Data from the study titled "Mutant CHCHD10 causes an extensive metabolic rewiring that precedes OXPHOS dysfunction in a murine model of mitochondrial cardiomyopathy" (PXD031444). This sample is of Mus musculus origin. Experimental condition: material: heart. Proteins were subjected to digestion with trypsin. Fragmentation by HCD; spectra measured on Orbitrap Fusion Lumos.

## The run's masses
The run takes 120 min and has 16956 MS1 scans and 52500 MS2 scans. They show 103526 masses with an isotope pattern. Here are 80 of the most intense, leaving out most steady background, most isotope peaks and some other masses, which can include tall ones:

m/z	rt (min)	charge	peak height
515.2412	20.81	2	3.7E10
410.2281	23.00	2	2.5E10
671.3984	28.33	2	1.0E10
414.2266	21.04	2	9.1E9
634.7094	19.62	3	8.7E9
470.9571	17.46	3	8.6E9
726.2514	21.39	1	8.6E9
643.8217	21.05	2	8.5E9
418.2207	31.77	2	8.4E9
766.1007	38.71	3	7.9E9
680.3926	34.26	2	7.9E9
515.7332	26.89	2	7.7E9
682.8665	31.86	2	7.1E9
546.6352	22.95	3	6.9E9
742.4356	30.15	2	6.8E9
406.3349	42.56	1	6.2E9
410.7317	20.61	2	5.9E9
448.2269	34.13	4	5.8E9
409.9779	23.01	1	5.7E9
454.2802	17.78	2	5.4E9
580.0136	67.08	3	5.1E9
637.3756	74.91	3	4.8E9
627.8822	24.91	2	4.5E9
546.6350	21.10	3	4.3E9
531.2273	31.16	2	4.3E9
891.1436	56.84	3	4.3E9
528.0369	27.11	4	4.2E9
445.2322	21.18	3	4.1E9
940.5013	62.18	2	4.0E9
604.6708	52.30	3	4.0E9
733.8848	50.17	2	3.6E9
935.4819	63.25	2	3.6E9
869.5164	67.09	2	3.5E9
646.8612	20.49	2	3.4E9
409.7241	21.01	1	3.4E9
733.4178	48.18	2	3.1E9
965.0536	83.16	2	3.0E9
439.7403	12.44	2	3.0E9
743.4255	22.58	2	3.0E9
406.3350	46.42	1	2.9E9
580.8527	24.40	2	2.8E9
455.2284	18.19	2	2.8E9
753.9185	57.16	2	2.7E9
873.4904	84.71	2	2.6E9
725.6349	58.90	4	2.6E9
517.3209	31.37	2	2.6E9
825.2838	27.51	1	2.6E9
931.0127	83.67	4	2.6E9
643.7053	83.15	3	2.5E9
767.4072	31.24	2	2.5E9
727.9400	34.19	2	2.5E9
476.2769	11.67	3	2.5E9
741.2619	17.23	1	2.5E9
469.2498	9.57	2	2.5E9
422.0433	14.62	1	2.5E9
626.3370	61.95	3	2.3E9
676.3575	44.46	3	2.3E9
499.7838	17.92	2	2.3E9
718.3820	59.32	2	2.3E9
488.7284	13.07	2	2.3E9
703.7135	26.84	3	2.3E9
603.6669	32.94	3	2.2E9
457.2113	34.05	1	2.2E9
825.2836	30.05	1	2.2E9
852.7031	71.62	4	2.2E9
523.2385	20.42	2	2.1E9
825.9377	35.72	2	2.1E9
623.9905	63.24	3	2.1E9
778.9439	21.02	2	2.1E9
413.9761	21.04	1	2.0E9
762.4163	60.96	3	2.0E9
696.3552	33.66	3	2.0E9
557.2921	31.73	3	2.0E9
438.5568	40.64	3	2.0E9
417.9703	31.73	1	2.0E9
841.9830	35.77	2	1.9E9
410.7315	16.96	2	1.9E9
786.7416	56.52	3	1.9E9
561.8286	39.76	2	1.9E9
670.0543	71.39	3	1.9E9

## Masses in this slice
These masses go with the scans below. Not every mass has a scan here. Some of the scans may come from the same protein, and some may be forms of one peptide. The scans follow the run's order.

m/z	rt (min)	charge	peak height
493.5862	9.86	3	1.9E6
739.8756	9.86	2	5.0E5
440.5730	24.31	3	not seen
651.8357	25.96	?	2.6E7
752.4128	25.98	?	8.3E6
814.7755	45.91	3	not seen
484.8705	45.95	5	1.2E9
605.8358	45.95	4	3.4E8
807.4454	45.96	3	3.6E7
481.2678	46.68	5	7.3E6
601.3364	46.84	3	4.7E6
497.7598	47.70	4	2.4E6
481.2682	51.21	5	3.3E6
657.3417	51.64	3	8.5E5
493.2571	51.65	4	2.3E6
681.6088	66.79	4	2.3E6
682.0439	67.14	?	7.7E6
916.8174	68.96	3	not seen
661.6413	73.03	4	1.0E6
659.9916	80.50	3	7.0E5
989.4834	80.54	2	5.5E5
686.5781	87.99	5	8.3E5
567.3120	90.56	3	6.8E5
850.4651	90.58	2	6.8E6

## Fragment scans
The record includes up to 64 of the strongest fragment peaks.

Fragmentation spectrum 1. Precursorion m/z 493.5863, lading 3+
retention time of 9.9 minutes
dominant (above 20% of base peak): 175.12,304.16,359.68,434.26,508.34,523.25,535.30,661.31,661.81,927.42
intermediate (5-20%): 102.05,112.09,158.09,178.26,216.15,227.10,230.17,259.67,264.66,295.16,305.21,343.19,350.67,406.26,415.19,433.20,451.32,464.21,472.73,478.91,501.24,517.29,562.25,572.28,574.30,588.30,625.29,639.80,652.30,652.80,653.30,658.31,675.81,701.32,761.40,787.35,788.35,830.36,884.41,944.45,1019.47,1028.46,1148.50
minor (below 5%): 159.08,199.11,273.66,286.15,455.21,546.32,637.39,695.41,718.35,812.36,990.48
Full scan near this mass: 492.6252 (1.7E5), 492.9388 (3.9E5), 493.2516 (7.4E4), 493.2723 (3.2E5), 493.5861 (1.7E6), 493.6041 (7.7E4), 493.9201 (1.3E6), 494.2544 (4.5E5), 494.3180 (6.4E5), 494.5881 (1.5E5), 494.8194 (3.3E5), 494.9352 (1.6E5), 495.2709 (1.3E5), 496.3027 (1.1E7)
Fragment assignments:
359.68	y5++
304.16	y2
175.12	y1
523.25	y8++
434.26	b1
535.30	b2
927.42	y7-NH3
295.16	y4++
761.40	b4
701.32	y5-NH3
433.20	y3
830.36	y6-NH3
1028.46	y8-NH3
350.67	y5-H2O++
472.73	y7++
572.28	y4-NH3
415.19	y3-H2O
102.05	imm E
112.09	imm R-NH3
305.21	intact tag
227.10	int PE
464.21	y7-NH3++
406.26	a1
944.45	y7
588.30	b7++
158.09	y1-NH3
517.29	b2-H2O
199.11	int TP
286.15	y2-H2O
718.35	y5
Best match: (+304.21)-ETPEEREER
How sure: 99%
Protein: Gag-Pol polyprotein (gag-pro-pol, G4V4Z1)

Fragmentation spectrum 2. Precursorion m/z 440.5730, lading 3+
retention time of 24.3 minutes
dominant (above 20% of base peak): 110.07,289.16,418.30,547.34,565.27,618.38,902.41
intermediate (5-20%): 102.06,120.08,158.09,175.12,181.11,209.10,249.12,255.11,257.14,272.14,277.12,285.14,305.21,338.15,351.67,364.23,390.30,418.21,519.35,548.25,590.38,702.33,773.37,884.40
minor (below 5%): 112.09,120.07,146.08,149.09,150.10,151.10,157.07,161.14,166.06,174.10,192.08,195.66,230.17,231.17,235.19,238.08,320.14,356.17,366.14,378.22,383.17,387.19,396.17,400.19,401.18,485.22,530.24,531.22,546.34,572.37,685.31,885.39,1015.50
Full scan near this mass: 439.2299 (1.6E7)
Fragment assignments:
110.07	imm H
565.27	y4
547.34	b2
618.38	b3
289.16	y2
418.30	b1
902.41	y7
418.21	y3
175.12	y1
702.33	y5
272.14	y2-NH3
351.67	y5++
390.30	a1
773.37	y6
305.21	intact tag
120.08	imm F
590.38	a3
209.10	int AH
285.14	int HF
548.25	y4-NH3
519.35	a2
257.14	int HF-CO
249.12	int FE-CO
277.12	int FE
102.06	imm E
338.15	int EAH
158.09	y1-NH3
181.11	int AH-CO
884.40	y7-H2O
378.22	b4++
320.14	int EAH-H2O
400.19	y3-H2O
112.09	imm R-NH3
401.18	y3-NH3
885.39	y7-NH3
685.31	y5-NH3
485.22	int EAHF
356.17	int AHF
387.19	y6++
Best match: (+304.21)-IEAHFENR
How sure: 99%
Protein: Troponin T, cardiac muscle (Tnnt2, P50752)

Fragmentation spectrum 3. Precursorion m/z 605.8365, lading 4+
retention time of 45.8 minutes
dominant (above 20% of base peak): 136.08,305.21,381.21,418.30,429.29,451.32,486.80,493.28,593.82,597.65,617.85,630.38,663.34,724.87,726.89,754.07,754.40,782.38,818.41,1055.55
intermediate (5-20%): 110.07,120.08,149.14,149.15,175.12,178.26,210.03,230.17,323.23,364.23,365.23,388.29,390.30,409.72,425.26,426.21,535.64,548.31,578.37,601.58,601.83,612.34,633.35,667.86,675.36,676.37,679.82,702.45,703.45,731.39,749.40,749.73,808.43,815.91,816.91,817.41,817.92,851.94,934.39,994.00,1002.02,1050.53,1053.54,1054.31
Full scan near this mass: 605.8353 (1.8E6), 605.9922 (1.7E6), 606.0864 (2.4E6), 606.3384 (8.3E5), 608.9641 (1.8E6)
Fragment assignments:
597.65	y12+++
429.29	y4++
630.38	b3
782.38	b11++
418.30	b1
305.21	intact tag
486.80	y5++
451.32	y1
724.87	b10++
617.85	y7++
593.82	b8++
110.07	imm H
601.58	parent-NH3++++
675.36	y8++
390.30	a1
601.83	parent-NH3++++ iso1
1002.02	y14++
120.08	imm F
364.23	y3-NH3++
535.64	y10+++
Best match: (+304.21)-IPDGERVDFDDIHRK(+304.21)
How sure: 99%
Protein: Troponin T, cardiac muscle (Tnnt2, P50752)

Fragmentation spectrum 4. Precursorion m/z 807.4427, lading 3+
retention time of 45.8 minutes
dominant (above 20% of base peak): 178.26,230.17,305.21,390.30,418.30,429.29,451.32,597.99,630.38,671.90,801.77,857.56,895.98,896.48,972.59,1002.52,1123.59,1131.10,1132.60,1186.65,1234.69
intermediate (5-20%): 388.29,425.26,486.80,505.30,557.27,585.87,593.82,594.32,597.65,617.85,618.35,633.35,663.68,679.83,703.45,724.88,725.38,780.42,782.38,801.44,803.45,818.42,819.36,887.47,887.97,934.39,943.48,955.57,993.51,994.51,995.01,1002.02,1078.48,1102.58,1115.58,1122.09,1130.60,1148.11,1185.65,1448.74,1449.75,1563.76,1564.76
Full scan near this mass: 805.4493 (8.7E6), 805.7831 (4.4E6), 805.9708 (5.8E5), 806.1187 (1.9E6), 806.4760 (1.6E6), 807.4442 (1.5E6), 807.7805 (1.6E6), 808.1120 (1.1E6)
The same neutral mass as scan 3, at another charge and at about the same time. The peaks in common include that scan's b10++, b11++, y1, y4++, y5++, y7++, y12+++ and y14++.
Fragment assignments:
896.48	y12++ iso1
418.30	b1
895.98	y12++
801.77	parent-NH3+++
305.21	intact tag
857.56	y4
451.32	y1
630.38	b3
1002.52	y14++ iso1
972.59	y5
429.29	y4++
390.30	a1
1234.69	y7
597.99	y12+++ iso1
887.97	y12-NH3++ iso1
1564.76	b11 iso1
618.35	y7++ iso1
1449.75	b10 iso1
782.38	b11++
1002.02	y14++
801.44	parent-H2O+++
1448.74	b10
1563.76	b11
594.32	b8++ iso1
617.85	y7++
887.47	y12-NH3++
486.80	y5++
993.51	y14-NH3++
593.82	b8++
597.65	y12+++
725.38	b10++ iso1
724.88	b10++
955.57	y5-NH3
Best match: (+304.21)-IPDGERVDFDDIHRK(+304.21)
How sure: 90%
Protein: Troponin T, cardiac muscle (Tnnt2, P50752)

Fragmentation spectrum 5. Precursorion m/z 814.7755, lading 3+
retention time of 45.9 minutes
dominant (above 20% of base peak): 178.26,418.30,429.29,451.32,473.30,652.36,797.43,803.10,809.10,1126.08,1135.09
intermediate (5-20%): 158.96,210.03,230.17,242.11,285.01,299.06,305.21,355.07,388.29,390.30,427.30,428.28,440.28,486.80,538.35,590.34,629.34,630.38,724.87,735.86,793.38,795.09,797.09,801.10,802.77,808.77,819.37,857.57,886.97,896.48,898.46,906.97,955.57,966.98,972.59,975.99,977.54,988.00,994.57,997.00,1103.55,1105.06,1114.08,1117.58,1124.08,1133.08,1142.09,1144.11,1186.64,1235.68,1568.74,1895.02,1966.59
Fragment assignments:
809.10	parent-NH3+++
451.32	y1
418.30	b1
429.29	y4++
857.57	y4
808.77	parent-H2O+++
898.46	y12-NH3++
630.38	b3
972.59	y5
305.21	intact tag
906.97	y12++
390.30	a1
735.86	b10++
793.38	b11++
486.80	y5++
955.57	y5-NH3
1186.64	b8
Best match: (+304.21)-IPDGERVDFDDIHRK(+304.21) plus a sodium ion in place of a proton (+21.982 Da), site not determined
How sure: 40%
Protein: Troponin T, cardiac muscle (Tnnt2, P50752), if the peptide is right

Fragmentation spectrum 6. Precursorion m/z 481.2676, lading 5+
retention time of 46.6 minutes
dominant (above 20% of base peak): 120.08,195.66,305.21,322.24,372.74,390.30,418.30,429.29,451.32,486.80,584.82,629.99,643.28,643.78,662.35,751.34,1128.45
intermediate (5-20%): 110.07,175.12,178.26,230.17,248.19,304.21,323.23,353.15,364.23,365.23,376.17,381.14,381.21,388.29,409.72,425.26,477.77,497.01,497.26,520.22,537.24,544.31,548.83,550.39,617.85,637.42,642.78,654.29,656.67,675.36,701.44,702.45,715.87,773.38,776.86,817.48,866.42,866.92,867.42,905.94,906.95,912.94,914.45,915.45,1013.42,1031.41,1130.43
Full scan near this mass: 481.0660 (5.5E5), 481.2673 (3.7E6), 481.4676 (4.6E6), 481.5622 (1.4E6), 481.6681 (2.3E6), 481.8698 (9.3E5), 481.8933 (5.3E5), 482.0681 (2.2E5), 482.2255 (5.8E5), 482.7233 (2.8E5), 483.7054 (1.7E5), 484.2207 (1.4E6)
Relative to scan 4, the neutral mass is about 18.00 Da lighter. Recurring here: scan 4's b1, y1, y4++, y5++ and y7++. Moved by the same mass, divided by the ion's charge: that scan's b8++ to 584.82, b10++ to 715.87, b11++ to 773.38.
Fragment assignments:
305.21	intact tag
584.82	b8++
418.30	b1
429.29	y4++
390.30	a1
120.08	imm F
372.74	y3++
486.80	y5++
629.99	y13+++
451.32	y1
662.35	y14+++
544.31	y6++
110.07	imm H
773.38	b11++
617.85	y7++
715.87	b10++
364.23	y3-NH3++
304.21	y2++
477.77	b6++
675.36	y8++
537.24	int PD(-18.01)GER
381.14	int PD(-18.01)GE
Best match: (+304.21)-IPD(-18.01)GERVDFDDIHRK(+304.21)
How sure: 55%
Could also be: (+304.21)-IPDGE(-18.01)RVDFDDIHRK(+304.21) (prob. 30%)
Protein: Troponin T, cardiac muscle (Tnnt2, P50752)

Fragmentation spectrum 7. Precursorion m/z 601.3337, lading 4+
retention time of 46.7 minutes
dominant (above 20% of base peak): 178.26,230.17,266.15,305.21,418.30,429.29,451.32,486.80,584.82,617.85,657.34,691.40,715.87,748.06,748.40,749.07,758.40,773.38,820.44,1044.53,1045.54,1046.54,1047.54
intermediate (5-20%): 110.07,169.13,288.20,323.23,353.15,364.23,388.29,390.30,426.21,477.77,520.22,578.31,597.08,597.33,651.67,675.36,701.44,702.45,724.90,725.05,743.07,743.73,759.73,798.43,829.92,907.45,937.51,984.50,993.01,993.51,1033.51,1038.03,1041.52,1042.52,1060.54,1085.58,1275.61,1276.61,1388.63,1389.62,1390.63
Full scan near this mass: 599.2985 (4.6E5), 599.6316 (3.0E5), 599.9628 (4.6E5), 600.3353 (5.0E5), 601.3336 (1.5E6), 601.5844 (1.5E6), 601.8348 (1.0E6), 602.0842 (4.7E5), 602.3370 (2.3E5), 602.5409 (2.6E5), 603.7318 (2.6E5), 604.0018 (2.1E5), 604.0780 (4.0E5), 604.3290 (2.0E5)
Compared with scan 4, this peptide measures about 18.00 Da lighter. Shared peaks include that scan's b1, y1, y4++, y5++ and y7++. Shifted by that mass, divided by the ion's charge: scan 4's b8++ to 584.82, b10++ to 715.87, b11++ to 773.38, y14++ to 993.01.
Fragment assignments:
429.29	y4++
773.38	b11++
486.80	y5++
418.30	b1
715.87	b10++
451.32	y1
584.82	b8++
305.21	intact tag
617.85	y7++
597.33	parent-NH3++++ iso1
675.36	y8++
993.51	y14++ iso1
597.08	parent-NH3++++
984.50	y14-NH3++
110.07	imm H
390.30	a1
477.77	b6++
993.01	y14++
724.90	y9++
829.92	b12++
364.23	y3-NH3++
937.51	b6-NH3
798.43	b5
Best match: (+304.21)-IPD(-18.01)GERVDFDDIHRK(+304.21)
How sure: 55%
Could also be: (+304.21)-IPDGE(-18.01)RVDFDDIHRK(+304.21) (prob. 30%)
Protein: Troponin T, cardiac muscle (Tnnt2, P50752)

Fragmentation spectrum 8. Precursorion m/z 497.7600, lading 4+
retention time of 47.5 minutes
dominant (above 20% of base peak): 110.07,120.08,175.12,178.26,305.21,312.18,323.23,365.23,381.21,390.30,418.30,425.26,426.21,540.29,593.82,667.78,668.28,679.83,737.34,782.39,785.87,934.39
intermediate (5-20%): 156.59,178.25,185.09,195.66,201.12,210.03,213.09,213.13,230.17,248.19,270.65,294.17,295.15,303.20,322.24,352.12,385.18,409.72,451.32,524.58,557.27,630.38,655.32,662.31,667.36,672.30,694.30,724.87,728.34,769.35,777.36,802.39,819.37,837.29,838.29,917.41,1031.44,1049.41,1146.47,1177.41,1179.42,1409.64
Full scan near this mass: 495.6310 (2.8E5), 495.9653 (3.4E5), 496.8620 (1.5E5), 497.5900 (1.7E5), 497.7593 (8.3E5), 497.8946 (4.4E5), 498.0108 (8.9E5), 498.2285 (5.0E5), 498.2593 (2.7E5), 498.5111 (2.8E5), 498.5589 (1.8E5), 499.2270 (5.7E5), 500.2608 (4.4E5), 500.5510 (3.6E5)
Relative to scan 4, this peptide measures about 432.30 Da lighter. Shared peaks include scan 4's b1, b3, b8++, b10++ and b11++. Shifted by that mass, divided by the ion's charge: scan 4's y4 to 425.26 (y3 here), y4++ to 213.13 (y3++ here), y5 to 540.29 (y4 here), y5++ to 270.65 (y4++ here), y7 to 802.39 (y6 here).
Fragment assignments:
418.30	b1
312.18	y2
175.12	y1
593.82	b8++
679.83	y11++
305.21	intact tag
390.30	a1
425.26	y3
782.39	b11++
120.08	imm F
737.34	y12++
540.29	y4
110.07	imm H
785.87	y13++
156.59	y2++
213.13	y3++
655.32	y5
724.87	b10++
630.38	b3
802.39	y6
667.36	b9++
295.15	y2-NH3
294.17	y2-H2O
185.09	int PD-CO
213.09	int PD
270.65	y4++
917.41	y7
728.34	y12-H2O++
777.36	y13-NH3++
Best match: (+304.21)-IPDGERVDFDDIHR
How sure: 99%
Protein: Troponin T, cardiac muscle (Tnnt2, P50752)

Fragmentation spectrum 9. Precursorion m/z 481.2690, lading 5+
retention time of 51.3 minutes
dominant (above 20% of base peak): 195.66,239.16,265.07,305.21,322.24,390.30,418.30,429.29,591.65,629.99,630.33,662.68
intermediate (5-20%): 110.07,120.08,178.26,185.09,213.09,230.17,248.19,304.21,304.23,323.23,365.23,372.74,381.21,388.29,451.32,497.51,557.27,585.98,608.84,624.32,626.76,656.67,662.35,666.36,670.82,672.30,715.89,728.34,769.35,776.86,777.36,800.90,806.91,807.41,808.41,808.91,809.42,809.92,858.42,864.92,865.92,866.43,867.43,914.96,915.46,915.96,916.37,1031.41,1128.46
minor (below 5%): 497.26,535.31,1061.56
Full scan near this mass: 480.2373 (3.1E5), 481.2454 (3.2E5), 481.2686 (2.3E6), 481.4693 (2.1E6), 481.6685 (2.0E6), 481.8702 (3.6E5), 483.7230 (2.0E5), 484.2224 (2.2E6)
Fragment assignments:
418.30	b1
305.21	intact tag
390.30	a1
630.33	y13+++ iso1
591.65	y12+++
629.99	y13+++
429.29	y4++
662.68	y14+++ iso1
372.74	y3++
608.84	y7++
110.07	imm H
451.32	y1
662.35	y14+++
666.36	y8++
120.08	imm F
715.89	y9++
304.21	y2++
535.31	y6++
Best match: (+304.21)-IPDGERVDFD(-18.01)DIHRK(+304.21)
How sure: 45%
Could also be: (+304.21)-IPDGERVDFDD(-18.01)IHRK(+304.21) (prob. 45%)
Protein: Troponin T, cardiac muscle (Tnnt2, P50752)

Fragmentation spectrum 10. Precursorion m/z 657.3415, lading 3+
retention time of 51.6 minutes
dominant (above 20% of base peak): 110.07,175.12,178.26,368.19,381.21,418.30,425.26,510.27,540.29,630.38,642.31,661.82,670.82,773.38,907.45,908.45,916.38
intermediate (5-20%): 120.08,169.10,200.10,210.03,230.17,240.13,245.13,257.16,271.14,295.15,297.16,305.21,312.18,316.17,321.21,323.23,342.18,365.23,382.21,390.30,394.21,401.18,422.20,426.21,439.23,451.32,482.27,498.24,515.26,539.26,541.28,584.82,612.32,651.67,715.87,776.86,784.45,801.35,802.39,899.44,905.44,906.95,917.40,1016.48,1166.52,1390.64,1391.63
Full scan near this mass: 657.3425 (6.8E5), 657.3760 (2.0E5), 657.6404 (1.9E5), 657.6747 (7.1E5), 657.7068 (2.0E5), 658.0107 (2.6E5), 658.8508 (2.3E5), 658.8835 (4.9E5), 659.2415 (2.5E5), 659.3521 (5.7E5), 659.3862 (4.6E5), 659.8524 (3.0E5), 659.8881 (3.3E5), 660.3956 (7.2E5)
Against scan 8, the neutral mass is about 18.01 Da lighter. Recurring here: scan 8's b1, b3, y1, y2, y3, y4, y6 and y7. Shifted by that mass, divided by the ion's charge: that scan's b8++ to 584.82, b10++ to 715.87, b11++ to 773.38, y11++ to 670.82, y13++ to 776.86.
Fragment assignments:
670.82	y11++
630.38	b3
425.26	y3
175.12	y1
418.30	b1
661.82	y11-H2O++
773.38	b11++
540.29	y4
642.31	y10++
110.07	imm H
802.39	y6
120.08	imm F
917.40	y7
305.21	intact tag
390.30	a1
776.86	y13++
715.87	b10++
584.82	b8++
1016.48	y8
295.15	y2-NH3
651.67	parent-NH3+++
312.18	y2
Best match: (+304.21)-IPDGE(-18.01)RVDFDDIHR
How sure: 85%
Protein: Troponin T, cardiac muscle (Tnnt2, P50752)

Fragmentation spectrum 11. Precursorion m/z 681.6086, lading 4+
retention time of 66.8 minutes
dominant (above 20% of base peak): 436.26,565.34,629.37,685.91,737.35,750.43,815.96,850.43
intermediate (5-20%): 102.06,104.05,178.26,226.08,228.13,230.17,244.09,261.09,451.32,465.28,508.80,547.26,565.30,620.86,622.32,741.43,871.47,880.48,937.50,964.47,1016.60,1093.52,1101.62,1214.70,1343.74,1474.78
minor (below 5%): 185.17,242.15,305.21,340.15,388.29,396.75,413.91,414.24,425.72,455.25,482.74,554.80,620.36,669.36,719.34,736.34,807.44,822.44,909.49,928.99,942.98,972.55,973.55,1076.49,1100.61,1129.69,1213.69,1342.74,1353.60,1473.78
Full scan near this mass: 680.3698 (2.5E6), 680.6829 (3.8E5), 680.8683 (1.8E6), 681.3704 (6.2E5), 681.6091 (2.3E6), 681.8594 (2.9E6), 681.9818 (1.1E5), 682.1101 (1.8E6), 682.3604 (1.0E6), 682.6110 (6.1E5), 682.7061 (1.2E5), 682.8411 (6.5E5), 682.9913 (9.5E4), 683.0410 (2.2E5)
Fragment assignments: nothing assigned
Best match: unknown

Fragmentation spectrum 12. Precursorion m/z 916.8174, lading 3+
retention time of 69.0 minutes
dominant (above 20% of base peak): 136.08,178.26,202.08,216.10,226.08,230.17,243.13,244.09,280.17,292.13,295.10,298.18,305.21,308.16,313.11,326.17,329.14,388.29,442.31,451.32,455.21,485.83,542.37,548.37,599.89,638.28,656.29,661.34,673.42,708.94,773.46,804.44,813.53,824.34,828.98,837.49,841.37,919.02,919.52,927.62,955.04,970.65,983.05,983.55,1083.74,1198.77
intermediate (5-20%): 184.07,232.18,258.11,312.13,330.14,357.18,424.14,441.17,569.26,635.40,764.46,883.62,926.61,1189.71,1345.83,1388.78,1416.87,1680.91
Fragment assignments:
451.32	y1
542.37	y4++
599.89	y5++
305.21	intact tag
1198.77	y5
1083.74	y4
442.31	y2++
824.34	b14-H2O++
883.62	y2
Best match: (+42.01)-M(+15.99)ALHNPQGDWNDIDSIK(+304.21)K(+304.21)
How sure: 40%
Protein: Isoform 2 of Polypeptide N-acetylgalactosaminyltransferase 2 (Galnt2, Q6PB93-2), if the peptide is right

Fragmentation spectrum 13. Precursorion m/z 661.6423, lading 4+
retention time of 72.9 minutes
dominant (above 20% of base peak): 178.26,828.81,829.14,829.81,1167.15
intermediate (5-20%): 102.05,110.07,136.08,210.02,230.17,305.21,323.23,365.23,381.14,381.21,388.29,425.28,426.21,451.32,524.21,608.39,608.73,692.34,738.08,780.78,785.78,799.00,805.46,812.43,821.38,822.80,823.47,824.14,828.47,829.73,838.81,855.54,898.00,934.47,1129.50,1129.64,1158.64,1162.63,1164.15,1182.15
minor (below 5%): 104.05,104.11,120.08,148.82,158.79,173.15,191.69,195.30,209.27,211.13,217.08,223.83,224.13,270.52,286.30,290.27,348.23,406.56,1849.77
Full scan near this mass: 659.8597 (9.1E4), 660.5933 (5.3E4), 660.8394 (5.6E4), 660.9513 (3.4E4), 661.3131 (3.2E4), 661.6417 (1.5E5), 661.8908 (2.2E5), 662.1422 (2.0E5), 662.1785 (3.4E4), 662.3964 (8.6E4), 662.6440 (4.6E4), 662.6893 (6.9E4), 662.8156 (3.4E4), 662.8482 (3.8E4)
Fragment assignments:
451.32	y1
425.28	y4++
799.00	y8++
821.38	b4
934.47	b5
692.34	b3
855.54	y9++
102.05	imm E
898.00	b10++
608.73	y10+++ iso1
305.21	intact tag
608.39	y10+++
Best match: (+304.21)-EEEELISLK(+304.21)DRIEK(+304.21)
How sure: 90%
Protein: Troponin T, cardiac muscle (Tnnt2, P50752)

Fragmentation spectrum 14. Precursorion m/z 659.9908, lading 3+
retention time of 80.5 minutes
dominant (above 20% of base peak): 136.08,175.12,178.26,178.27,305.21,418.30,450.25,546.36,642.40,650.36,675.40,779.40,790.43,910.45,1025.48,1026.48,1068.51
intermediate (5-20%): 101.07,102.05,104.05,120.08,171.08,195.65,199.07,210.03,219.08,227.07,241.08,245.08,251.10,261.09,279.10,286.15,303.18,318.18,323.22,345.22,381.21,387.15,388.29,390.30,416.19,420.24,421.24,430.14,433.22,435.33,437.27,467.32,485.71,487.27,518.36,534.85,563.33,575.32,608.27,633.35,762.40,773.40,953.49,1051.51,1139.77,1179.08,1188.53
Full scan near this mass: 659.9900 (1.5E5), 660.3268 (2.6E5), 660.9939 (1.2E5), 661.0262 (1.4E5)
Fragment assignments:
790.43	b4
136.08	imm Y
650.36	y5
418.30	b1
546.36	b2
779.40	y6
450.25	y3
1068.51	b6
175.12	y1
1026.48	y8 iso1
1025.48	y8
910.45	y7
675.40	b3
305.21	intact tag
563.33	y4
251.10	int DY-CO
279.10	int DY
104.05	imm M
773.40	b4-NH3
303.18	y2
120.08	imm F
390.30	a1
1188.53	y9
286.15	y2-NH3
245.08	int ED
261.09	int ME
102.05	imm E
518.36	a2
953.49	b5
101.07	imm Q
433.22	y3-NH3
227.07	int ED-H2O
Best match: (+304.21)-LQEDYDMESLFQR
How sure: 99%
Protein: Leukocyte elastase inhibitor (Serpinb9, O08797)

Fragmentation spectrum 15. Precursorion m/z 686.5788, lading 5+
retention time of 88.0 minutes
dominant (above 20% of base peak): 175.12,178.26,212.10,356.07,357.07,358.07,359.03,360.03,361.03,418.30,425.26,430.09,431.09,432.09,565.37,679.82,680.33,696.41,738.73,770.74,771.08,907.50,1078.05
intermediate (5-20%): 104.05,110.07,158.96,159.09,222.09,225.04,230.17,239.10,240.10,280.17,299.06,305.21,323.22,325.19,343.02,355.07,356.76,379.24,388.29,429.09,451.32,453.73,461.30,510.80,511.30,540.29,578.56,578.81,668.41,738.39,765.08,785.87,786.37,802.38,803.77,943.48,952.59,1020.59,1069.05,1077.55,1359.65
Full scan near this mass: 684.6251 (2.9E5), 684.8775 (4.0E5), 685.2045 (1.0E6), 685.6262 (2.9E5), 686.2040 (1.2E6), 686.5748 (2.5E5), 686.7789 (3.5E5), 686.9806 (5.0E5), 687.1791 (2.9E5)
Relative to scan 8, this peptide measures about 1440.85 Da heavier. Recurring here: scan 8's b1, y1, y3, y4, y6, y11++ and y13++.
Fragment assignments:
696.41	b3
771.08	y17+++ iso1
565.37	b2
770.74	y17+++
907.50	b5
425.26	y3
680.33	y11++ iso1
175.12	y1
418.30	b1
679.82	y11++
738.73	y16+++ iso1
325.19	int PNL
540.29	y4
786.37	y13++ iso1
668.41	a3
305.21	intact tag
785.87	y13++
952.59	int PPK(+304.21)IPD
738.39	y16+++
1020.59	b6
802.38	y6
803.77	y18+++
110.07	imm H
104.05	imm M
Best match: (+304.21)-LFMPNLVPPK(+304.21)IPDGERVDFDDIHR
How sure: 99%
Protein: Troponin T, cardiac muscle (Tnnt2, P50752)

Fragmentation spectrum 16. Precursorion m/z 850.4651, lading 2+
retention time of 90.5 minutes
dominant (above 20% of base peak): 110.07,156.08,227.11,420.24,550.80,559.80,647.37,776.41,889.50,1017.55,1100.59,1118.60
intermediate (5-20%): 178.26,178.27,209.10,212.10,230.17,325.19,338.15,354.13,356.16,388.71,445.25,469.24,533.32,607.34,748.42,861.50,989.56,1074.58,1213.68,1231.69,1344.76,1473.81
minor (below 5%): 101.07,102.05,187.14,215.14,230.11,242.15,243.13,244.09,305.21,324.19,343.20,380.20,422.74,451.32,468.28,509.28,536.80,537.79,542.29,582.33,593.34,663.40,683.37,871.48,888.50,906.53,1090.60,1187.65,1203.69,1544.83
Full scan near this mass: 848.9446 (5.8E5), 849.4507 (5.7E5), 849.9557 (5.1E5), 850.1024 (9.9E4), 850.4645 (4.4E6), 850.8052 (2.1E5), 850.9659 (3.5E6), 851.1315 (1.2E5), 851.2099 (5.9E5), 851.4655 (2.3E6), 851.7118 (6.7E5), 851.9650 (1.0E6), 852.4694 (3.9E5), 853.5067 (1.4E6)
Fragment assignments:
156.08	y1
776.41	b4
889.50	b5
227.11	y2
1017.55	b6
1100.59	b7-H2O
110.07	imm H
1118.60	b7
647.37	b3
420.24	b1
356.16	y3
212.10	int QT-H2O
1231.69	b8
338.15	y3-H2O
1213.68	b8-H2O
533.32	b2
469.24	y4
209.10	y2-H2O
748.42	a4
325.19	int LQT-H2O
861.50	a5
1344.76	b9
1473.81	b10
989.56	a6
230.11	int QT
215.14	int TL
243.13	int EL
101.07	imm Q
242.15	int LQ
582.33	y5
1203.69	a8
871.48	b5-H2O
343.20	int LQT
683.37	y6
187.14	int TL-CO
305.21	intact tag
244.09	int NE
102.05	imm E
1090.60	a7
Best match: (+304.21)-DLNELQTLIEAH
How sure: 99%
Protein: Troponin T, cardiac muscle (Tnnt2, P50752)

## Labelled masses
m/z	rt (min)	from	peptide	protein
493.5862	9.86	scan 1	(+304.21)-ETPEEREER	gag-pro-pol
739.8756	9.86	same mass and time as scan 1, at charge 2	(+304.21)-ETPEEREER	gag-pro-pol
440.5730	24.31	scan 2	(+304.21)-IEAHFENR	Tnnt2
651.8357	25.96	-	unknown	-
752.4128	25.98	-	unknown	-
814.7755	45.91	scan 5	(+304.21)-IPDGERVDFDDIHRK(+304.21), carrying a sodium ion in place of a proton (+21.982 Da) at an undetermined site (only a guess)	Tnnt2, if the peptide is right
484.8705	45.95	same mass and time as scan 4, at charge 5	(+304.21)-IPDGERVDFDDIHRK(+304.21)	Tnnt2
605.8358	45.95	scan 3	(+304.21)-IPDGERVDFDDIHRK(+304.21)	Tnnt2
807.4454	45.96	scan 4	(+304.21)-IPDGERVDFDDIHRK(+304.21)	Tnnt2
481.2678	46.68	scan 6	(+304.21)-IPD(-18.01)GERVDFDDIHRK(+304.21) (site uncertain)	Tnnt2
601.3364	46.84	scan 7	(+304.21)-IPD(-18.01)GERVDFDDIHRK(+304.21) (site uncertain)	Tnnt2
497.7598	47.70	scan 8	(+304.21)-IPDGERVDFDDIHR	Tnnt2
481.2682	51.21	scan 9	(+304.21)-IPDGERVDFD(-18.01)DIHRK(+304.21) (site uncertain)	Tnnt2
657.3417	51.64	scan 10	(+304.21)-IPDGE(-18.01)RVDFDDIHR	Tnnt2
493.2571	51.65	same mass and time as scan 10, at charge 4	(+304.21)-IPDGE(-18.01)RVDFDDIHR	Tnnt2
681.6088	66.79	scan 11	unknown	-
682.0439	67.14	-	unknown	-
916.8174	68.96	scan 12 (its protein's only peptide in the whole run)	(+42.01)-M(+15.99)ALHNPQGDWNDIDSIK(+304.21)K(+304.21) (only a guess)	Galnt2, if the peptide is right (rests on one peptide)
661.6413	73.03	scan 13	(+304.21)-EEEELISLK(+304.21)DRIEK(+304.21)	Tnnt2
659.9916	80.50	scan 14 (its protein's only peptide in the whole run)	(+304.21)-LQEDYDMESLFQR	Serpinb9 (rests on one peptide)
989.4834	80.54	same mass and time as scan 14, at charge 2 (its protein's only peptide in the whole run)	(+304.21)-LQEDYDMESLFQR	Serpinb9 (rests on one peptide)
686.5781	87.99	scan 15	(+304.21)-LFMPNLVPPK(+304.21)IPDGERVDFDDIHR	Tnnt2
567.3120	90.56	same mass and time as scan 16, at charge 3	(+304.21)-DLNELQTLIEAH	Tnnt2
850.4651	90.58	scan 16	(+304.21)-DLNELQTLIEAH	Tnnt2

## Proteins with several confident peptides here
- Scans 2, 3, 4, 6, 7, 8, 9, 10, 13, 15 and 16: 6 peptides of Troponin T, cardiac muscle (Tnnt2, P50752). These scans cover residues 82-106, 111-126 and 129-142 of its 301 residues. Scan 5 may belong here too.